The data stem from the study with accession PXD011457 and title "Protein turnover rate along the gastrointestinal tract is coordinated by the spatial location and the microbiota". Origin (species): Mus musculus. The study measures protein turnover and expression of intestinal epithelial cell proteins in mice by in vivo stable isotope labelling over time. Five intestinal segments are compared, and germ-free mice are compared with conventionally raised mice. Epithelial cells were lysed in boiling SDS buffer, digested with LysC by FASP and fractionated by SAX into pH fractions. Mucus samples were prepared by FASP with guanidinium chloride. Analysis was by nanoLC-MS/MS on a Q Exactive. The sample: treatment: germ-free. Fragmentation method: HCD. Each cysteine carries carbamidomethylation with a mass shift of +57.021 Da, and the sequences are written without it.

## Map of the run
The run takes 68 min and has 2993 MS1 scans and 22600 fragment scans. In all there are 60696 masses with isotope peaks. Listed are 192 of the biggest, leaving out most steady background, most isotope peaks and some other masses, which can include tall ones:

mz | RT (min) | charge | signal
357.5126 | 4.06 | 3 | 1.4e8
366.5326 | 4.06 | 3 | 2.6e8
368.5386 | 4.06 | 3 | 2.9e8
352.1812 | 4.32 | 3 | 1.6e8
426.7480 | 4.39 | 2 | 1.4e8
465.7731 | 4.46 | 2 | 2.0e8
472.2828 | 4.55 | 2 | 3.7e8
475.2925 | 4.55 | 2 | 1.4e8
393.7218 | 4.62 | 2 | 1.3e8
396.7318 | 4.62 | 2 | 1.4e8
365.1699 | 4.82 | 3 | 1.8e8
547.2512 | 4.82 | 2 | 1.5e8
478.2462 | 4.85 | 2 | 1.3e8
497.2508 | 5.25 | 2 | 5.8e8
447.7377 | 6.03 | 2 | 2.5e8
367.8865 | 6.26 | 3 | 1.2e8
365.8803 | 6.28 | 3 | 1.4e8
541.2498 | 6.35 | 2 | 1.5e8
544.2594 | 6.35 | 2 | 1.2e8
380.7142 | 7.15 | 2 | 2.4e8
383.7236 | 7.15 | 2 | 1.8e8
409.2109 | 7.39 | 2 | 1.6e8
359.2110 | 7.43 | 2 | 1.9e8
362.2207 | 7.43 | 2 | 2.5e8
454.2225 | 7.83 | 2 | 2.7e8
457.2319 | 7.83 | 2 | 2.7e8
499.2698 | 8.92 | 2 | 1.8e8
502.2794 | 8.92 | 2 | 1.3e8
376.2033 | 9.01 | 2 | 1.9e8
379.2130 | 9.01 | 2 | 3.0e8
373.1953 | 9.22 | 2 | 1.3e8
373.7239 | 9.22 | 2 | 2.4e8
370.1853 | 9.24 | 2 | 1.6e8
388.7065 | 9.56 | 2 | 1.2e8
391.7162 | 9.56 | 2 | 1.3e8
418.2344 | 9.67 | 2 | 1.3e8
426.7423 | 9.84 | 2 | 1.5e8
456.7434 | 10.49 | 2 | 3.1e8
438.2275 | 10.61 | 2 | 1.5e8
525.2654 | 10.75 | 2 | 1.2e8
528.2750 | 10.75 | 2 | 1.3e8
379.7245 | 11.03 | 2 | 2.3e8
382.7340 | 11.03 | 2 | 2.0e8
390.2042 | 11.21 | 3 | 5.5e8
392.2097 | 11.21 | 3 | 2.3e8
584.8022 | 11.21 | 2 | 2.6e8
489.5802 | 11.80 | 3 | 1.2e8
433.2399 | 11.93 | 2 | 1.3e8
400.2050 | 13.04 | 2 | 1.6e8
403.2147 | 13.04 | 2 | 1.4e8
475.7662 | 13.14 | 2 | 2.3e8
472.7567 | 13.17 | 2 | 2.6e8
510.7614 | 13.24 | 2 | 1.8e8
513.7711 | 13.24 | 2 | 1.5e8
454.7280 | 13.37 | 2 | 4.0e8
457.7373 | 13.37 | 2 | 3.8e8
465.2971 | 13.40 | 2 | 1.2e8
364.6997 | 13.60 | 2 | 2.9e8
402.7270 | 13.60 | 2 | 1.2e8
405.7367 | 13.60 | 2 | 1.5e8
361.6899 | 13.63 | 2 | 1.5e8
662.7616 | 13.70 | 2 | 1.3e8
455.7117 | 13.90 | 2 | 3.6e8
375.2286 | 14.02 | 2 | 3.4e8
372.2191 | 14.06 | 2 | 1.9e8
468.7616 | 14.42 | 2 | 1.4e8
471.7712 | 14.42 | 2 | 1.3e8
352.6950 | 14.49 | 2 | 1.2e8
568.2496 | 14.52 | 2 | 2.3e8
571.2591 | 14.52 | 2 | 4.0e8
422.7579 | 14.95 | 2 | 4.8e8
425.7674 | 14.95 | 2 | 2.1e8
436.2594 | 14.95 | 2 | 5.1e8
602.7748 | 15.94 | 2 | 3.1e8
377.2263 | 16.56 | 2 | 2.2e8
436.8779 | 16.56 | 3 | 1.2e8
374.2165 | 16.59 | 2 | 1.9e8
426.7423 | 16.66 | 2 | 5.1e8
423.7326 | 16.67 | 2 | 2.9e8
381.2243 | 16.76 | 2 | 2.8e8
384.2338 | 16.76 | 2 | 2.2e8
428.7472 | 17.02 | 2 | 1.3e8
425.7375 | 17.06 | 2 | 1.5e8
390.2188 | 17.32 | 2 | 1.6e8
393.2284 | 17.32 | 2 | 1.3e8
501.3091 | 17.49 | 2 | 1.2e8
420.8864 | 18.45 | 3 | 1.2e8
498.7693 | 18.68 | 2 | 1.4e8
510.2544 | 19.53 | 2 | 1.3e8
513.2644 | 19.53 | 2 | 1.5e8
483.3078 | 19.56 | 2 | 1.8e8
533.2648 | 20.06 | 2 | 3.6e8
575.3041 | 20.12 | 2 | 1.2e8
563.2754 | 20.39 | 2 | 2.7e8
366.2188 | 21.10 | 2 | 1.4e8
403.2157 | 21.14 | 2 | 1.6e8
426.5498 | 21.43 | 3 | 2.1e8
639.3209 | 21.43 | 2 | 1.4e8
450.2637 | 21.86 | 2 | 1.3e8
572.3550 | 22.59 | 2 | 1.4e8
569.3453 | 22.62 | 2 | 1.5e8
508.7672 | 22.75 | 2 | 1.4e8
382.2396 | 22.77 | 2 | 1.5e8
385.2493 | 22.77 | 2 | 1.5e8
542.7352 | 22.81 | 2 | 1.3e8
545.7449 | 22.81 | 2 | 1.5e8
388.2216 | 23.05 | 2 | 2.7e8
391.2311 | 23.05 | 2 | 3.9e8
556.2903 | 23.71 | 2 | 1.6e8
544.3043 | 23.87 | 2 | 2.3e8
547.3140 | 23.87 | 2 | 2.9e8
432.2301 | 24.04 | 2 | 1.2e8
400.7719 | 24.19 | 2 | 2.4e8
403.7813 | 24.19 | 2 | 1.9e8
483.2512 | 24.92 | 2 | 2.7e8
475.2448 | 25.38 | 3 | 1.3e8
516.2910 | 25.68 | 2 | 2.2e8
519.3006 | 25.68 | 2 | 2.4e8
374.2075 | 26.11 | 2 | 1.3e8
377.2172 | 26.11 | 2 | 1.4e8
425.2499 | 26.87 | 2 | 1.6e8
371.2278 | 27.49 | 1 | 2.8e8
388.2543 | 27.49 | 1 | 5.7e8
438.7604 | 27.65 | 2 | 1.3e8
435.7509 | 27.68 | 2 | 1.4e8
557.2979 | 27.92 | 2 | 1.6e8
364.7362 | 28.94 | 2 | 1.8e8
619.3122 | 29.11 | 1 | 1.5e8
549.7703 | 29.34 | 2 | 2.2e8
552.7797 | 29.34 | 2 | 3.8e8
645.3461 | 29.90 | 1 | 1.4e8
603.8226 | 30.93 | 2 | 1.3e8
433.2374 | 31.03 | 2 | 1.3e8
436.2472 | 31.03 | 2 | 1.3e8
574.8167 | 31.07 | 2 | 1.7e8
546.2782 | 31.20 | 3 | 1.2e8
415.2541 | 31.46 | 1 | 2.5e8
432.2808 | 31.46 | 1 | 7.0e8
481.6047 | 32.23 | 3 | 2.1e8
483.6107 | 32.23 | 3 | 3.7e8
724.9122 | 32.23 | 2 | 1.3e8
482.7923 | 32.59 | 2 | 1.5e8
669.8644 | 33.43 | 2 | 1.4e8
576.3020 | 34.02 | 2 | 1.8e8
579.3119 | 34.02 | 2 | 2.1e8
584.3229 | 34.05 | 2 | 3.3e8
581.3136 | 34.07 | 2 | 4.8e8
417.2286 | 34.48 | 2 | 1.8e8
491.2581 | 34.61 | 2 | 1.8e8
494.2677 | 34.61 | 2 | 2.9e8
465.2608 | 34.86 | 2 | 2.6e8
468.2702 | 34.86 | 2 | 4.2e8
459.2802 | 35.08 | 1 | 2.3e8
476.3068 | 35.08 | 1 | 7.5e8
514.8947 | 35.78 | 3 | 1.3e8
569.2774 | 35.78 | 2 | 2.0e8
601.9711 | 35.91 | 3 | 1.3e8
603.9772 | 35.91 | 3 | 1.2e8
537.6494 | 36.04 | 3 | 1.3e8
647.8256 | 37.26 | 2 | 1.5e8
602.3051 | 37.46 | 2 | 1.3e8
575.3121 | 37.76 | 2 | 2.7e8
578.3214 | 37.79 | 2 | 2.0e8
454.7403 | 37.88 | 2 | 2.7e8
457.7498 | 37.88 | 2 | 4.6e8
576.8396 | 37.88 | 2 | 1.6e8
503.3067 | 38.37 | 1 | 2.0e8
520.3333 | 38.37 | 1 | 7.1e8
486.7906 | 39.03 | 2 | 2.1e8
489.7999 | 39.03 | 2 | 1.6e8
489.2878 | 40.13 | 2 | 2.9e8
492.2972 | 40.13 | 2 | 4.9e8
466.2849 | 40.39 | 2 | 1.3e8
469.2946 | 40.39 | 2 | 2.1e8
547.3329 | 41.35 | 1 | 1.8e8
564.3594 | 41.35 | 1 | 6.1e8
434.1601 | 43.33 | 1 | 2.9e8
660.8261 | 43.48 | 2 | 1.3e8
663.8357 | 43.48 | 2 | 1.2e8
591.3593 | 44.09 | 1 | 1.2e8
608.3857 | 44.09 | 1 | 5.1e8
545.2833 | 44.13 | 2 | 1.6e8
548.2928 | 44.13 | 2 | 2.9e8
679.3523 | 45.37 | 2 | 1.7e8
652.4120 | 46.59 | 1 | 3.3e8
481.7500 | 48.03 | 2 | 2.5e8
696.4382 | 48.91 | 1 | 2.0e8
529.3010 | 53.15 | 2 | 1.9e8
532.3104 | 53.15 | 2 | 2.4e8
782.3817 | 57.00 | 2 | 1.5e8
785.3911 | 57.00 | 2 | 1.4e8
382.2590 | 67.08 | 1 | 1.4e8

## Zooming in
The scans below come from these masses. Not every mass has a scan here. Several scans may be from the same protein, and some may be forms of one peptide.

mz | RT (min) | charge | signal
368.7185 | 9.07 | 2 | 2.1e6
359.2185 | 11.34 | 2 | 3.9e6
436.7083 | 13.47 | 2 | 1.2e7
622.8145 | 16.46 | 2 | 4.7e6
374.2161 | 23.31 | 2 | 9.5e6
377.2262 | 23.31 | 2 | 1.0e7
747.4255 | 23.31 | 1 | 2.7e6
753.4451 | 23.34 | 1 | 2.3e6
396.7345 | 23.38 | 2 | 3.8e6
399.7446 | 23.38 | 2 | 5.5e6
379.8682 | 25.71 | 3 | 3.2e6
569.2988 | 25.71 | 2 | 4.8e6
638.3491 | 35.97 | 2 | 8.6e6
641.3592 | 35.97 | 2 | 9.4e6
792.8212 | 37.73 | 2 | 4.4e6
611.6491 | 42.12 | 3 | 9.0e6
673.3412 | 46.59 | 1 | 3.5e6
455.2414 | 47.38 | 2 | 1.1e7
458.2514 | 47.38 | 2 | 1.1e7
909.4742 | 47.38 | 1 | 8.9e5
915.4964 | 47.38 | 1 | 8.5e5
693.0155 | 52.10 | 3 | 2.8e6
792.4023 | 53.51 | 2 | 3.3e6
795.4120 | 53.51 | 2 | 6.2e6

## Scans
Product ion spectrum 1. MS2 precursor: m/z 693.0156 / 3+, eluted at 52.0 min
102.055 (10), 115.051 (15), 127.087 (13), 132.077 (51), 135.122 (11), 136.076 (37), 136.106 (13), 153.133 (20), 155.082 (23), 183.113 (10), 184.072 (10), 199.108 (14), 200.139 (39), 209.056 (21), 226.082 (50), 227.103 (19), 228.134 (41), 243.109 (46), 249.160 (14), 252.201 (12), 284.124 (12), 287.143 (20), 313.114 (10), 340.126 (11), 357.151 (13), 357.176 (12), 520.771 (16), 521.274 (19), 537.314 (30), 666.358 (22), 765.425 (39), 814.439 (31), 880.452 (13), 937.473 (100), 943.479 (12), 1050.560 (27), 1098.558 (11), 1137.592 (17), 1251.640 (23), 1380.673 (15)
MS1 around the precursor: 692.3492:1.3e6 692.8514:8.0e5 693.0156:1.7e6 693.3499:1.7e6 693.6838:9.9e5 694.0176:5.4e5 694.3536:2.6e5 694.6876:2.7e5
Sequences that fit:
  NQNINLENSLGDVEARYK, confident
From: Keratin, type I cytoskeletal 18 (Krt18, P05784) (or a close relative)
Explained peaks: 102.055 (E immonium); 136.076 (Y immonium); 200.139 (int. NI-CO); 226.082 (b2-NH3); 228.134 (int. NI); 243.109 (b2); 340.126 (b3-NH3); 357.151 (b3); 357.176 (int. NLE); 537.314 (y4); 666.358 (y5); 765.425 (y6); 880.452 (y7); 937.473 (y8); 1050.560 (y9); 1137.592 (y10); 1251.640 (y11); 1380.673 (y12)

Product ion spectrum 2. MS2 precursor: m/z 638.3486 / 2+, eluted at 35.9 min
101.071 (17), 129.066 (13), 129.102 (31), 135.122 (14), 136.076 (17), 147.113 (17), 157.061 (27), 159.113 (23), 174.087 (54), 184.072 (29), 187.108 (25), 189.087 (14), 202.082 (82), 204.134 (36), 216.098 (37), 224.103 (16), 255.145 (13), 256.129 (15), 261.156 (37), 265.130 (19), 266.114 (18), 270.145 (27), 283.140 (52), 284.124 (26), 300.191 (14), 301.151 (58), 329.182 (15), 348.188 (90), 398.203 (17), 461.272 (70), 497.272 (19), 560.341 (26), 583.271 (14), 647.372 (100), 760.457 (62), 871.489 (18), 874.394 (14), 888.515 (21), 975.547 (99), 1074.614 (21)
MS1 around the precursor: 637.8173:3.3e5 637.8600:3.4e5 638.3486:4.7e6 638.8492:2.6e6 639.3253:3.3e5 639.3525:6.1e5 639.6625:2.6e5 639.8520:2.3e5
Sequences that fit:
  NSVSQISVLSGGK, confident
From: Actin-related protein 2/3 complex subunit 1B (Arpc1b, Q9WV32)
Explained peaks: 101.071 (Q immonium); 129.102 (y1-H2O); 147.113 (y1); 174.087 (a2); 184.072 (b2-H2O); 187.108 (y2-NH3); 202.082 (b2); 204.134 (y2); 216.098 (int. SQ); 261.156 (y3); 283.140 (b3-H2O); 284.124 (b3-NH3); 300.191 (int. ISV); 301.151 (b3); 329.182 (int. SQI); 348.188 (y4); 461.272 (y5); 560.341 (y6); 647.372 (y7); 760.457 (y8); 871.489 (y9-NH3); 888.515 (y9); 975.547 (y10); 1074.614 (y11)

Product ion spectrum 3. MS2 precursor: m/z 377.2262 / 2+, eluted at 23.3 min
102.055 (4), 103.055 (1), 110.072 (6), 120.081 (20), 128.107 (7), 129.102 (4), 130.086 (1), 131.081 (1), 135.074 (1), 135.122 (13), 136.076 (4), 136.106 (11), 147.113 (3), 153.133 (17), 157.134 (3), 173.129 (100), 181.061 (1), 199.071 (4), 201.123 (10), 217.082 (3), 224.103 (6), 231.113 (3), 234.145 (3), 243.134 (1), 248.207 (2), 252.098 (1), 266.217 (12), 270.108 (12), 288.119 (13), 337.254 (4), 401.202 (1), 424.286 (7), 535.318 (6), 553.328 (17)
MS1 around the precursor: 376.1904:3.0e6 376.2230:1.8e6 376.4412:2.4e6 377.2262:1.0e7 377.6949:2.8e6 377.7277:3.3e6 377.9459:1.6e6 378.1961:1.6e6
Sequences that fit:
  SLESALK[Label:13C(6)], confident
From: Actin-related protein 2/3 complex subunit 1B (Arpc1b, Q9WV32)
Explained peaks: 102.055 (E immonium); 135.122 (y1-H2O); 136.106 (y1-NH3); 153.133 (y1); 173.129 (a2); 199.071 (int. ES-H2O); 201.123 (b2); 217.082 (int. ES); 243.134 (int. LE); 248.207 (y2-H2O); 266.217 (y2); 270.108 (int. ESA-H2O); 288.119 (int. ESA); 337.254 (y3); 401.202 (int. LESA); 424.286 (y4); 535.318 (y5-H2O); 553.328 (y5)

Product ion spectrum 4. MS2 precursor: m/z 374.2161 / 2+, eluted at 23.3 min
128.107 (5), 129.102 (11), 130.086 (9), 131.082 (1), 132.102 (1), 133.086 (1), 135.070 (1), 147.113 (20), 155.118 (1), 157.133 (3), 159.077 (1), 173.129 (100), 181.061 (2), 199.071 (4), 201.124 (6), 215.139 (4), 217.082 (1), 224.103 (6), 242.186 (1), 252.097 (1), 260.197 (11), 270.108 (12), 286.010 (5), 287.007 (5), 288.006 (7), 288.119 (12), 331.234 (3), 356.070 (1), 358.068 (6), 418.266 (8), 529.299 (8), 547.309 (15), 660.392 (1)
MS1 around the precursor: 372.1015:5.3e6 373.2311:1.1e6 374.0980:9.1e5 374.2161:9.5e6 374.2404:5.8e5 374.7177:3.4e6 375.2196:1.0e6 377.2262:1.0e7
Relative to scan 3, this peptide measures about 6.02 Da lighter. Recurring here: scan 3's b2. Moved by the same mass: scan 3's y1 to 147.113, y2 to 260.197, y3 to 331.234, y4 to 418.266, y5 to 547.309.
Sequences that fit:
  SLESALK, confident
From: Actin-related protein 2/3 complex subunit 1B (Arpc1b, Q9WV32)
Explained peaks: 129.102 (y1-H2O); 130.086 (y1-NH3); 131.082 (int. SA-CO); 147.113 (y1); 159.077 (int. SA); 173.129 (a2); 199.071 (int. ES-H2O); 201.124 (b2); 217.082 (int. ES); 242.186 (y2-H2O); 260.197 (y2); 270.108 (int. ESA-H2O); 288.119 (int. ESA); 331.234 (y3); 418.266 (y4); 529.299 (y5-H2O); 547.309 (y5); 660.392 (y6)

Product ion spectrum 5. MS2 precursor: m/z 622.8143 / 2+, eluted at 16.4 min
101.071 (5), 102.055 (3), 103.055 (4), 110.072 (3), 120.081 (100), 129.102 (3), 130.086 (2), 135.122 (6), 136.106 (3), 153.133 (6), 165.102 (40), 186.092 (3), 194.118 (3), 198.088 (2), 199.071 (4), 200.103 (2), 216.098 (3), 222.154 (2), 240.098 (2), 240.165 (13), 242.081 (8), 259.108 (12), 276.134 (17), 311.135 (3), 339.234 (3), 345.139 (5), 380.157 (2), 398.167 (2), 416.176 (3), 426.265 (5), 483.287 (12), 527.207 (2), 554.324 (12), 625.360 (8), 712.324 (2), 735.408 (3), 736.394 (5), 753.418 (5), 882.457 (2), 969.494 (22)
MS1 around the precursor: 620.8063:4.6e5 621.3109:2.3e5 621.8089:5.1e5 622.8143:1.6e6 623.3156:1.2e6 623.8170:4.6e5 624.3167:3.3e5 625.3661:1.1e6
Sequences that fit:
  FQSEQAAGSVSK[Label:13C(6)], confident
From: Mitochondrial fission 1 protein (Fis1, Q9CQ92)
Explained peaks: 101.071 (Q immonium); 102.055 (E immonium); 120.081 (F immonium); 135.122 (y1-H2O); 136.106 (y1-NH3); 153.133 (y1); 198.088 (int. QS-H2O); 200.103 (int. QA); 216.098 (int. QS); 222.154 (y2-H2O); 240.165 (y2); 259.108 (b2-NH3); 276.134 (b2); 339.234 (y3); 345.139 (int. QSE); 416.176 (int. SEQA); 426.265 (y4); 483.287 (y5); 554.324 (y6); 625.360 (y7); 735.408 (y8-H2O); 736.394 (y8-NH3); 753.418 (y8); 882.457 (y9); 969.494 (y10)

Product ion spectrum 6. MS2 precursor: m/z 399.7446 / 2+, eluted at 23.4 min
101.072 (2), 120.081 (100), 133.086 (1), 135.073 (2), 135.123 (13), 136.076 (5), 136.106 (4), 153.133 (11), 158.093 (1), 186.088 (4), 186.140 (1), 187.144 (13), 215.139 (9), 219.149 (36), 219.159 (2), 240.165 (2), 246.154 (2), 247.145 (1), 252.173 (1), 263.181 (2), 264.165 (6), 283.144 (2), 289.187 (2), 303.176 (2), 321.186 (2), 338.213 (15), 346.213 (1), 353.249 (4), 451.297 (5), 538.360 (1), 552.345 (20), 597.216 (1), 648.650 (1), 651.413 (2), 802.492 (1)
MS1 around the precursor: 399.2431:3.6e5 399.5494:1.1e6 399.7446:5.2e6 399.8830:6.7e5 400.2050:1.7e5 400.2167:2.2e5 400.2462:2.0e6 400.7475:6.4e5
Sequences that fit:
  FVTLGQK[Label:13C(6)], confident
From: Mucin 17, cell surface associated (Muc17, E9PWP7)
Explained peaks: 101.072 (Q immonium); 120.081 (F immonium); 135.123 (y1-H2O); 136.106 (y1-NH3); 153.133 (y1); 158.093 (int. GQ-CO); 186.088 (int. GQ); 187.144 (int. TL-CO); 215.139 (int. TL); 219.149 (a2); 247.145 (b2); 263.181 (y2-H2O); 264.165 (y2-NH3); 321.186 (y3-NH3); 338.213 (y3); 451.297 (y4); 552.345 (y5); 651.413 (y6)

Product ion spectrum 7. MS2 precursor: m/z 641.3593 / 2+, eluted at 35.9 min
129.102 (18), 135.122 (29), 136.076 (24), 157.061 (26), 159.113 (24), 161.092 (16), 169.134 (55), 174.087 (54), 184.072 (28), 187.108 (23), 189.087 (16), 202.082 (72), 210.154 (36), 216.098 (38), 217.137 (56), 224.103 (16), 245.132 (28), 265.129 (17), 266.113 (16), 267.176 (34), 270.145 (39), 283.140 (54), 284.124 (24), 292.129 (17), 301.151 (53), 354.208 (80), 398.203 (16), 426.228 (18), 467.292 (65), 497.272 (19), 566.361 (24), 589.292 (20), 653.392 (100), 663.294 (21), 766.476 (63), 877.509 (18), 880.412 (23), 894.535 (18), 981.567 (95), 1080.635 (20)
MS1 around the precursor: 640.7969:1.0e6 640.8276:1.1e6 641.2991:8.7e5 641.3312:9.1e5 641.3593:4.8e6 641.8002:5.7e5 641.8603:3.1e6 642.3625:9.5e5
Against scan 2, the neutral mass is about 6.02 Da heavier. Shared peaks include that scan's b2 and b3. Shifted by that mass: that scan's y2 to 210.154, y3 to 267.176, y4 to 354.208, y5 to 467.292, y6 to 566.361.
Sequences that fit:
  NSVSQISVLSGGK[Label:13C(6)], confident
From: Actin-related protein 2/3 complex subunit 1B (Arpc1b, Q9WV32)
Explained peaks: 135.122 (y1-H2O); 159.113 (int. SV-CO); 174.087 (a2); 184.072 (b2-H2O); 187.108 (int. SV); 202.082 (b2); 210.154 (y2); 216.098 (int. SQ); 267.176 (y3); 283.140 (b3-H2O); 284.124 (b3-NH3); 301.151 (b3); 354.208 (y4); 467.292 (y5); 566.361 (y6); 653.392 (y7); 766.476 (y8); 877.509 (y9-NH3); 894.535 (y9); 981.567 (y10); 1080.635 (y11)

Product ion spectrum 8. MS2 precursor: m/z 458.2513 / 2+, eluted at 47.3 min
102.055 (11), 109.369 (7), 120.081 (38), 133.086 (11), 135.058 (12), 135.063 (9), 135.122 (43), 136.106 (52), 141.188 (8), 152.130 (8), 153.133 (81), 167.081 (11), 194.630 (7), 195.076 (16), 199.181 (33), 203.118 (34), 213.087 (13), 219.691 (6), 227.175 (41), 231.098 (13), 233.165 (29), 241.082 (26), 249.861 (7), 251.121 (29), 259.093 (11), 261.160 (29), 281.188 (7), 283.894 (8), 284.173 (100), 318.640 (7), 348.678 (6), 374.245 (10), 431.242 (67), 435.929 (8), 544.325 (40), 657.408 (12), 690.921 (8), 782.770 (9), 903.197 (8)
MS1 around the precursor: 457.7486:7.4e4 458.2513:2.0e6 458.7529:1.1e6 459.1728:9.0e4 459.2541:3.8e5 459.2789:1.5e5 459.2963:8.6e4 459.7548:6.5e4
Sequences that fit:
  EELLFMK[Label:13C(6)], confident
From: Keratin, type I cytoskeletal 18 (Krt18, P05784) (or a close relative)
Explained peaks: 102.055 (a1); 120.081 (F immonium); 135.122 (y1-H2O); 136.106 (y1-NH3); 153.133 (y1); 199.181 (int. LL-CO); 227.175 (int. LL); 231.098 (a2); 233.165 (int. LF-CO); 241.082 (b2-H2O); 259.093 (b2); 261.160 (int. LF); 284.173 (y2); 374.245 (int. LLF); 431.242 (y3); 544.325 (y4); 657.408 (y5)

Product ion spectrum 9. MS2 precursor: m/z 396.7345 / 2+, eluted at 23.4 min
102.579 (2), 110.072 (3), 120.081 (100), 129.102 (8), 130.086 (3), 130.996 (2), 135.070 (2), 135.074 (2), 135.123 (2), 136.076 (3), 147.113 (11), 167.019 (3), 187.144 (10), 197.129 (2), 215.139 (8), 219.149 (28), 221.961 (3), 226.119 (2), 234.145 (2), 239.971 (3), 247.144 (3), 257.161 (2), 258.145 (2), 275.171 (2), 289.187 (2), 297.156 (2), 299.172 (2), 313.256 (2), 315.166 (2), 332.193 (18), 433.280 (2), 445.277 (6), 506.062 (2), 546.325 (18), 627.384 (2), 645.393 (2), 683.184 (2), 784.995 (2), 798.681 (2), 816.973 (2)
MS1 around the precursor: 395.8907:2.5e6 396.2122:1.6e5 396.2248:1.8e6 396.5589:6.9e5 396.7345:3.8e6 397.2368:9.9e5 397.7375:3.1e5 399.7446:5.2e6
Against scan 6, the neutral mass is about 6.02 Da lighter. Recurring here: that scan's b2. Shifted by that mass: that scan's y1 to 147.113, y3 to 332.193, y4 to 445.277, y5 to 546.325, y6 to 645.393.
Sequences that fit:
  FVTLGQK, confident
From: Mucin 17, cell surface associated (Muc17, E9PWP7)
Explained peaks: 120.081 (F immonium); 129.102 (y1-H2O); 130.086 (y1-NH3); 147.113 (y1); 187.144 (int. TL-CO); 197.129 (int. TL-H2O); 215.139 (int. TL); 219.149 (a2); 247.144 (b2); 257.161 (y2-H2O); 258.145 (y2-NH3); 275.171 (y2); 299.172 (int. LGQ); 315.166 (y3-NH3); 332.193 (y3); 445.277 (y4); 546.325 (y5); 627.384 (y6-H2O); 645.393 (y6)

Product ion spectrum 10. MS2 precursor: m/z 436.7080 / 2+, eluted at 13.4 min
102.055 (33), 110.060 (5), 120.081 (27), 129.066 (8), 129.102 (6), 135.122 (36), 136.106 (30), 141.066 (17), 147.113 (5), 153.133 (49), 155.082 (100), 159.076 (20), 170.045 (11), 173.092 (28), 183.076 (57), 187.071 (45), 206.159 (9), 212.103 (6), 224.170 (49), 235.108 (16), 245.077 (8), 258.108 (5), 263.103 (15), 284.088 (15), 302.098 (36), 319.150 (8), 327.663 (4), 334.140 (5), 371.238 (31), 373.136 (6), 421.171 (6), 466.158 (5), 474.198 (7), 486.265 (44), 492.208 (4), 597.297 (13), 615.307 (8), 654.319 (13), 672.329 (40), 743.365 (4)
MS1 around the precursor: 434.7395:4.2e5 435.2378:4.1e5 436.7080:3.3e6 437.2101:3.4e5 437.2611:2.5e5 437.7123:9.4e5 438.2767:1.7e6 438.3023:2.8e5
Sequences that fit:
  EAGEDFAK[Label:13C(6)], confident
From: Mucin 17, cell surface associated (Muc17, E9PWP7)
Explained peaks: 102.055 (a1); 120.081 (F immonium); 129.066 (int. AG); 135.122 (y1-H2O); 136.106 (y1-NH3); 153.133 (y1); 159.076 (int. GE-CO); 173.092 (a2); 183.076 (b2-H2O); 187.071 (int. GE); 206.159 (y2-H2O); 224.170 (y2); 235.108 (int. DF-CO); 245.077 (int. ED); 258.108 (b3); 263.103 (int. DF); 284.088 (int. GED-H2O); 302.098 (int. GED); 327.663 (y6-H2O++); 334.140 (int. DFA); 371.238 (y3); 373.136 (int. AGED); 486.265 (y4); 597.297 (y5-H2O); 615.307 (y5); 654.319 (y6-H2O); 672.329 (y6); 743.365 (y7)

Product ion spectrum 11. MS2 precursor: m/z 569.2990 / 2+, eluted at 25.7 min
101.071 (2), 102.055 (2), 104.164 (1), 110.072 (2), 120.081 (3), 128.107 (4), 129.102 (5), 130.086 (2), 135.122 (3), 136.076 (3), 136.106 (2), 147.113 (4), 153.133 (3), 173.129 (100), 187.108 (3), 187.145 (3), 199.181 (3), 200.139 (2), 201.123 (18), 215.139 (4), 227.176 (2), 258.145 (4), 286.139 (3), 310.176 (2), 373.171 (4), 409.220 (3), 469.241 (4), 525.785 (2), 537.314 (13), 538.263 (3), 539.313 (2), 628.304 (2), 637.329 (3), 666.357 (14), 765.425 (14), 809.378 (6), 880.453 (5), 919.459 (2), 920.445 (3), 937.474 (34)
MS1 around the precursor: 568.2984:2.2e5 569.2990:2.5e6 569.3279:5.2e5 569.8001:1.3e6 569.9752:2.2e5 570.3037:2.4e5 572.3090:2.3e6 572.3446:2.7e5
Relative to scan 1, this peptide measures about 939.44 Da lighter. Shared peaks include that scan's y4, y5, y6, y7 and y8.
Sequences that fit:
  SLGDVEARYK, confident
From: Keratin, type I cytoskeletal 18 (Krt18, P05784) (or a close relative)
Explained peaks: 102.055 (E immonium); 129.102 (y1-H2O); 130.086 (y1-NH3); 136.076 (Y immonium); 147.113 (y1); 173.129 (a2); 201.123 (b2); 258.145 (b3); 286.139 (int. LGD); 310.176 (y2); 373.171 (b4); 469.241 (y8++); 525.785 (y9++); 537.314 (y4); 666.357 (y5); 765.425 (y6); 880.453 (y7); 919.459 (y8-H2O); 920.445 (y8-NH3); 937.474 (y8)

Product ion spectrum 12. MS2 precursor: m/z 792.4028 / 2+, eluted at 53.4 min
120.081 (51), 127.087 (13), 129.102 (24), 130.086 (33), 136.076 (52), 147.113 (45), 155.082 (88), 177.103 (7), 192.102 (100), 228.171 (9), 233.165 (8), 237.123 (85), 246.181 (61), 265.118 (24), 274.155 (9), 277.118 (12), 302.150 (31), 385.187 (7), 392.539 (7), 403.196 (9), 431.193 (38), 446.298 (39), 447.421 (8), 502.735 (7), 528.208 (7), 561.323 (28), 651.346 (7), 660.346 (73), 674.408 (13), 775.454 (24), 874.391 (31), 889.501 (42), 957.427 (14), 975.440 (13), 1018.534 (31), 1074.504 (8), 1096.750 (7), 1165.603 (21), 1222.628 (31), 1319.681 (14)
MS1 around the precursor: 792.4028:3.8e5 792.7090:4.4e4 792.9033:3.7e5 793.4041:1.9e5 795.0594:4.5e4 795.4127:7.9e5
Sequences that fit:
  YTPGFENTLDTVVK, confident
From: Mucin 17, cell surface associated (Muc17, E9PWP7)
Explained peaks: 120.081 (F immonium); 127.087 (int. PG-CO); 129.102 (y1-H2O); 130.086 (y1-NH3); 136.076 (Y immonium); 147.113 (y1); 155.082 (int. PG); 228.171 (y2-H2O); 237.123 (a2); 246.181 (y2); 265.118 (b2); 277.118 (int. FE); 302.150 (int. PGF); 403.196 (int. TPGF); 431.193 (int. PGFE); 446.298 (y4); 561.323 (y5); 651.346 (y12-H2O++); 660.346 (y12++); 674.408 (y6); 775.454 (y7); 889.501 (y8); 1018.534 (y9); 1165.603 (y10); 1222.628 (y11); 1319.681 (y12)

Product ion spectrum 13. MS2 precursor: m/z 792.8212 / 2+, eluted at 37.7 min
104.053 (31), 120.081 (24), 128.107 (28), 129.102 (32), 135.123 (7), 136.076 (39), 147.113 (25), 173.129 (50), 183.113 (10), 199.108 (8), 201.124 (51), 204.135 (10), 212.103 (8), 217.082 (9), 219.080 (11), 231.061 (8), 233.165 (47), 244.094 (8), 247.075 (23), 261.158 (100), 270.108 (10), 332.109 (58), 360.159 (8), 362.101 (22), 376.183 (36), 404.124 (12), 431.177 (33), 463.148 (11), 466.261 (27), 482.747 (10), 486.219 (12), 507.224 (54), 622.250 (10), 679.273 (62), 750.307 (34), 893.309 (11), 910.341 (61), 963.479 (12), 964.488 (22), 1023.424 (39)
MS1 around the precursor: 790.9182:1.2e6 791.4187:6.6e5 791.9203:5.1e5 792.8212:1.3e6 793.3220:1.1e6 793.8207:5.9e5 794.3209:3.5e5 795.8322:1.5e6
Sequences that fit:
  VTDDMLCAGDMDGGK, confident
From: Kallikrein-1 (Klk1, P15947)
Explained peaks: 104.053 (M immonium); 129.102 (y1-H2O); 147.113 (y1); 173.129 (a2); 183.113 (b2-H2O); 201.124 (b2); 204.135 (y2); 217.082 (int. TD); 219.080 (int. DM-CO); 231.061 (int. DD); 244.094 (int. AGD); 247.075 (int. DM); 261.158 (y3); 332.109 (int. TDD); 360.159 (int. DML); 362.101 (int. DDM); 376.183 (y4); 404.124 (int. CAGD); 431.177 (b4); 463.148 (int. TDDM); 507.224 (y5); 622.250 (y6); 679.273 (y7); 750.307 (y8); 893.309 (y9-NH3); 910.341 (y9); 1023.424 (y10)

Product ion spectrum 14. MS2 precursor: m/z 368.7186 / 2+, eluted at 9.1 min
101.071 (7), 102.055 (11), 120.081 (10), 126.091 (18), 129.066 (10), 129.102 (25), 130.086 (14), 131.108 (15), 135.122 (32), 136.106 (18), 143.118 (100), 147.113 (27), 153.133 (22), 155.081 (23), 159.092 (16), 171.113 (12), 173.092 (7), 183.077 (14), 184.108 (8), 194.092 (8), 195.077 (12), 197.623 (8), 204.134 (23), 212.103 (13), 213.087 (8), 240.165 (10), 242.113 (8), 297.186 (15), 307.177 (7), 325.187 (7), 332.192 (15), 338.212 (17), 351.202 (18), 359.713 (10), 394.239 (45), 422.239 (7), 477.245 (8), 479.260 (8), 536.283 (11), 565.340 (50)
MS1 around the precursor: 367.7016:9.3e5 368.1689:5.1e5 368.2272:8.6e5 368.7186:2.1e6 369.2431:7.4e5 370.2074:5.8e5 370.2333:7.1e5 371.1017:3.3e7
Sequences that fit:
  QTLPGSK[Label:13C(6)], confident
From: Nicotinate phosphoribosyltransferase (Naprt, Q8CC86)
Explained peaks: 101.071 (a1); 135.122 (y1-H2O); 136.106 (y1-NH3); 153.133 (y1); 197.623 (y4++); 212.103 (b2-H2O); 213.087 (b2-NH3); 240.165 (y2); 242.113 (int. PGS); 297.186 (y3); 325.187 (b3-H2O); 359.713 (prec-H2O++); 394.239 (y4); 422.239 (b4-H2O); 479.260 (b5-H2O)

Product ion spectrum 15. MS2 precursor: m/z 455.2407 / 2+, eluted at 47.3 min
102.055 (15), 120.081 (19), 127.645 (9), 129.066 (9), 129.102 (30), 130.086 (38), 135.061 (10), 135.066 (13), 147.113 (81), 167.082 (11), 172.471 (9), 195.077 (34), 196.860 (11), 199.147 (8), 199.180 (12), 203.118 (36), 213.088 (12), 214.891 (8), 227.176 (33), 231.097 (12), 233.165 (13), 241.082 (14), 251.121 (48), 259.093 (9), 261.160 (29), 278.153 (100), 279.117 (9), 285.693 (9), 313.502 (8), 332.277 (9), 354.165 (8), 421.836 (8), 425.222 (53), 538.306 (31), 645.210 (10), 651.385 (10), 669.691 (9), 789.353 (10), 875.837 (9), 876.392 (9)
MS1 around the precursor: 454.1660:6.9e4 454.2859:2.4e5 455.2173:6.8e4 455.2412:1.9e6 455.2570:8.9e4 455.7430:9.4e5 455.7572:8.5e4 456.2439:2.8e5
Relative to scan 8, this peptide measures about 6.02 Da lighter. Recurring here: that scan's b2. Shifted by that mass: that scan's y1 to 147.113, y2 to 278.153, y3 to 425.222, y4 to 538.306, y5 to 651.385.
Sequences that fit:
  EELLFMK, confident
From: Keratin, type I cytoskeletal 18 (Krt18, P05784) (or a close relative)
Explained peaks: 102.055 (a1); 120.081 (F immonium); 129.102 (y1-H2O); 130.086 (y1-NH3); 147.113 (y1); 199.180 (int. LL-CO); 227.176 (int. LL); 231.097 (a2); 233.165 (int. LF-CO); 241.082 (b2-H2O); 251.121 (int. FM-CO); 259.093 (b2); 261.160 (int. LF); 278.153 (y2); 279.117 (int. FM); 354.165 (b3-H2O); 425.222 (y3); 538.306 (y4); 651.385 (y5)

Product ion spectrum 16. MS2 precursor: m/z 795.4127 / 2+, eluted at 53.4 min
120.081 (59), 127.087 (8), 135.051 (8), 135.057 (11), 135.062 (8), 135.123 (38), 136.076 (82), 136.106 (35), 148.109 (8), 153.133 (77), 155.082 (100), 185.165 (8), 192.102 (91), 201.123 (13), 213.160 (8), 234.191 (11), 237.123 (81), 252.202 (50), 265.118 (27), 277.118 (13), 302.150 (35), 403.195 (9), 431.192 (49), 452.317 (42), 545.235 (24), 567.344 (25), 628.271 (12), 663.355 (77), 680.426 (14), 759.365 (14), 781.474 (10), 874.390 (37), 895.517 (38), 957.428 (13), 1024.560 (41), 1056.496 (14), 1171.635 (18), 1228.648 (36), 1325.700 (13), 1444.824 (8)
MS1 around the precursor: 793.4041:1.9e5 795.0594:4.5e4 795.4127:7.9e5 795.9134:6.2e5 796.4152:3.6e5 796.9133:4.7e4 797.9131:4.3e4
Against scan 12, the neutral mass is about 6.02 Da heavier. The peaks in common include scan 12's b2. Shifted by that mass: that scan's y1 to 153.133, y2 to 252.202, y4 to 452.317, y5 to 567.344, y6 to 680.426.
Sequences that fit:
  YTPGFENTLDTVVK[Label:13C(6)], confident
From: Mucin 17, cell surface associated (Muc17, E9PWP7)
Explained peaks: 120.081 (F immonium); 127.087 (int. PG-CO); 135.123 (y1-H2O); 136.076 (Y immonium); 136.106 (y1-NH3); 153.133 (y1); 155.082 (int. PG); 201.123 (int. TV); 234.191 (y2-H2O); 237.123 (a2); 252.202 (y2); 265.118 (b2); 277.118 (int. FE); 302.150 (int. PGF); 403.195 (int. TPGF); 431.192 (int. PGFE); 452.317 (y4); 545.235 (int. PGFEN); 567.344 (y5); 663.355 (y12++); 680.426 (y6); 781.474 (y7); 895.517 (y8); 1024.560 (y9); 1171.635 (y10); 1228.648 (y11); 1325.700 (y12)

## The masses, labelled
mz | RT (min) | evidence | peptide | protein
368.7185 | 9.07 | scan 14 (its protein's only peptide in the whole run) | QTLPGSK[Label:13C(6)] | Naprt (rests on one peptide)
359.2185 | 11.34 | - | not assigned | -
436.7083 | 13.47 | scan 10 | EAGEDFAK[Label:13C(6)] | Muc17
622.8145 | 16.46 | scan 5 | FQSEQAAGSVSK[Label:13C(6)] | Fis1
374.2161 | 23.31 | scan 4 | SLESALK | Arpc1b
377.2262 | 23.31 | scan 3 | SLESALK[Label:13C(6)] | Arpc1b
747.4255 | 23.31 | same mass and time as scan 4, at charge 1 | SLESALK | Arpc1b
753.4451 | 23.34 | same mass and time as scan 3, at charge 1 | SLESALK[Label:13C(6)] | Arpc1b
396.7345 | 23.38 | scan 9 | FVTLGQK | Muc17
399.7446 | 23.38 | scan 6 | FVTLGQK[Label:13C(6)] | Muc17
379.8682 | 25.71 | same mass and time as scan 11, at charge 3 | SLGDVEARYK | Krt18 (or a close relative)
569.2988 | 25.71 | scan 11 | SLGDVEARYK | Krt18 (or a close relative)
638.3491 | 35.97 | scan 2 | NSVSQISVLSGGK | Arpc1b
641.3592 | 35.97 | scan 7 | NSVSQISVLSGGK[Label:13C(6)] | Arpc1b
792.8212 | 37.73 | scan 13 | VTDDMLCAGDMDGGK | Klk1
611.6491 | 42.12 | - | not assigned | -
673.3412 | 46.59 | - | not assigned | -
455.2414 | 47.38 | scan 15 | EELLFMK | Krt18 (or a close relative)
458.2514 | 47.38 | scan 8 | EELLFMK[Label:13C(6)] | Krt18 (or a close relative)
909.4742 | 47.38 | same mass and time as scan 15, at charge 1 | EELLFMK | Krt18 (or a close relative)
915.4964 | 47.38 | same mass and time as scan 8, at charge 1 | EELLFMK[Label:13C(6)] | Krt18 (or a close relative)
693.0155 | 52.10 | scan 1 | NQNINLENSLGDVEARYK | Krt18 (or a close relative)
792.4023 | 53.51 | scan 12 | YTPGFENTLDTVVK | Muc17
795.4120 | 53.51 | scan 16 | YTPGFENTLDTVVK[Label:13C(6)] | Muc17

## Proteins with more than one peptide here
- Scans 1, 8, 11 and 15: 3 peptides of Keratin, type I cytoskeletal 18 (Krt18, P05784). These scans cover residues 201-207 and 308-325 of its 423 residues.
- Scans 2, 3, 4 and 7: 2 peptides of Actin-related protein 2/3 complex subunit 1B (Arpc1b, Q9WV32). These scans cover residues 327-339 and 361-367 of its 372 residues.
- Scans 6, 9, 10, 12 and 16: 3 peptides of Mucin 17, cell surface associated (Muc17, E9PWP7). These scans cover residues 4260-4273 and 4324-4338 of its 4499 residues.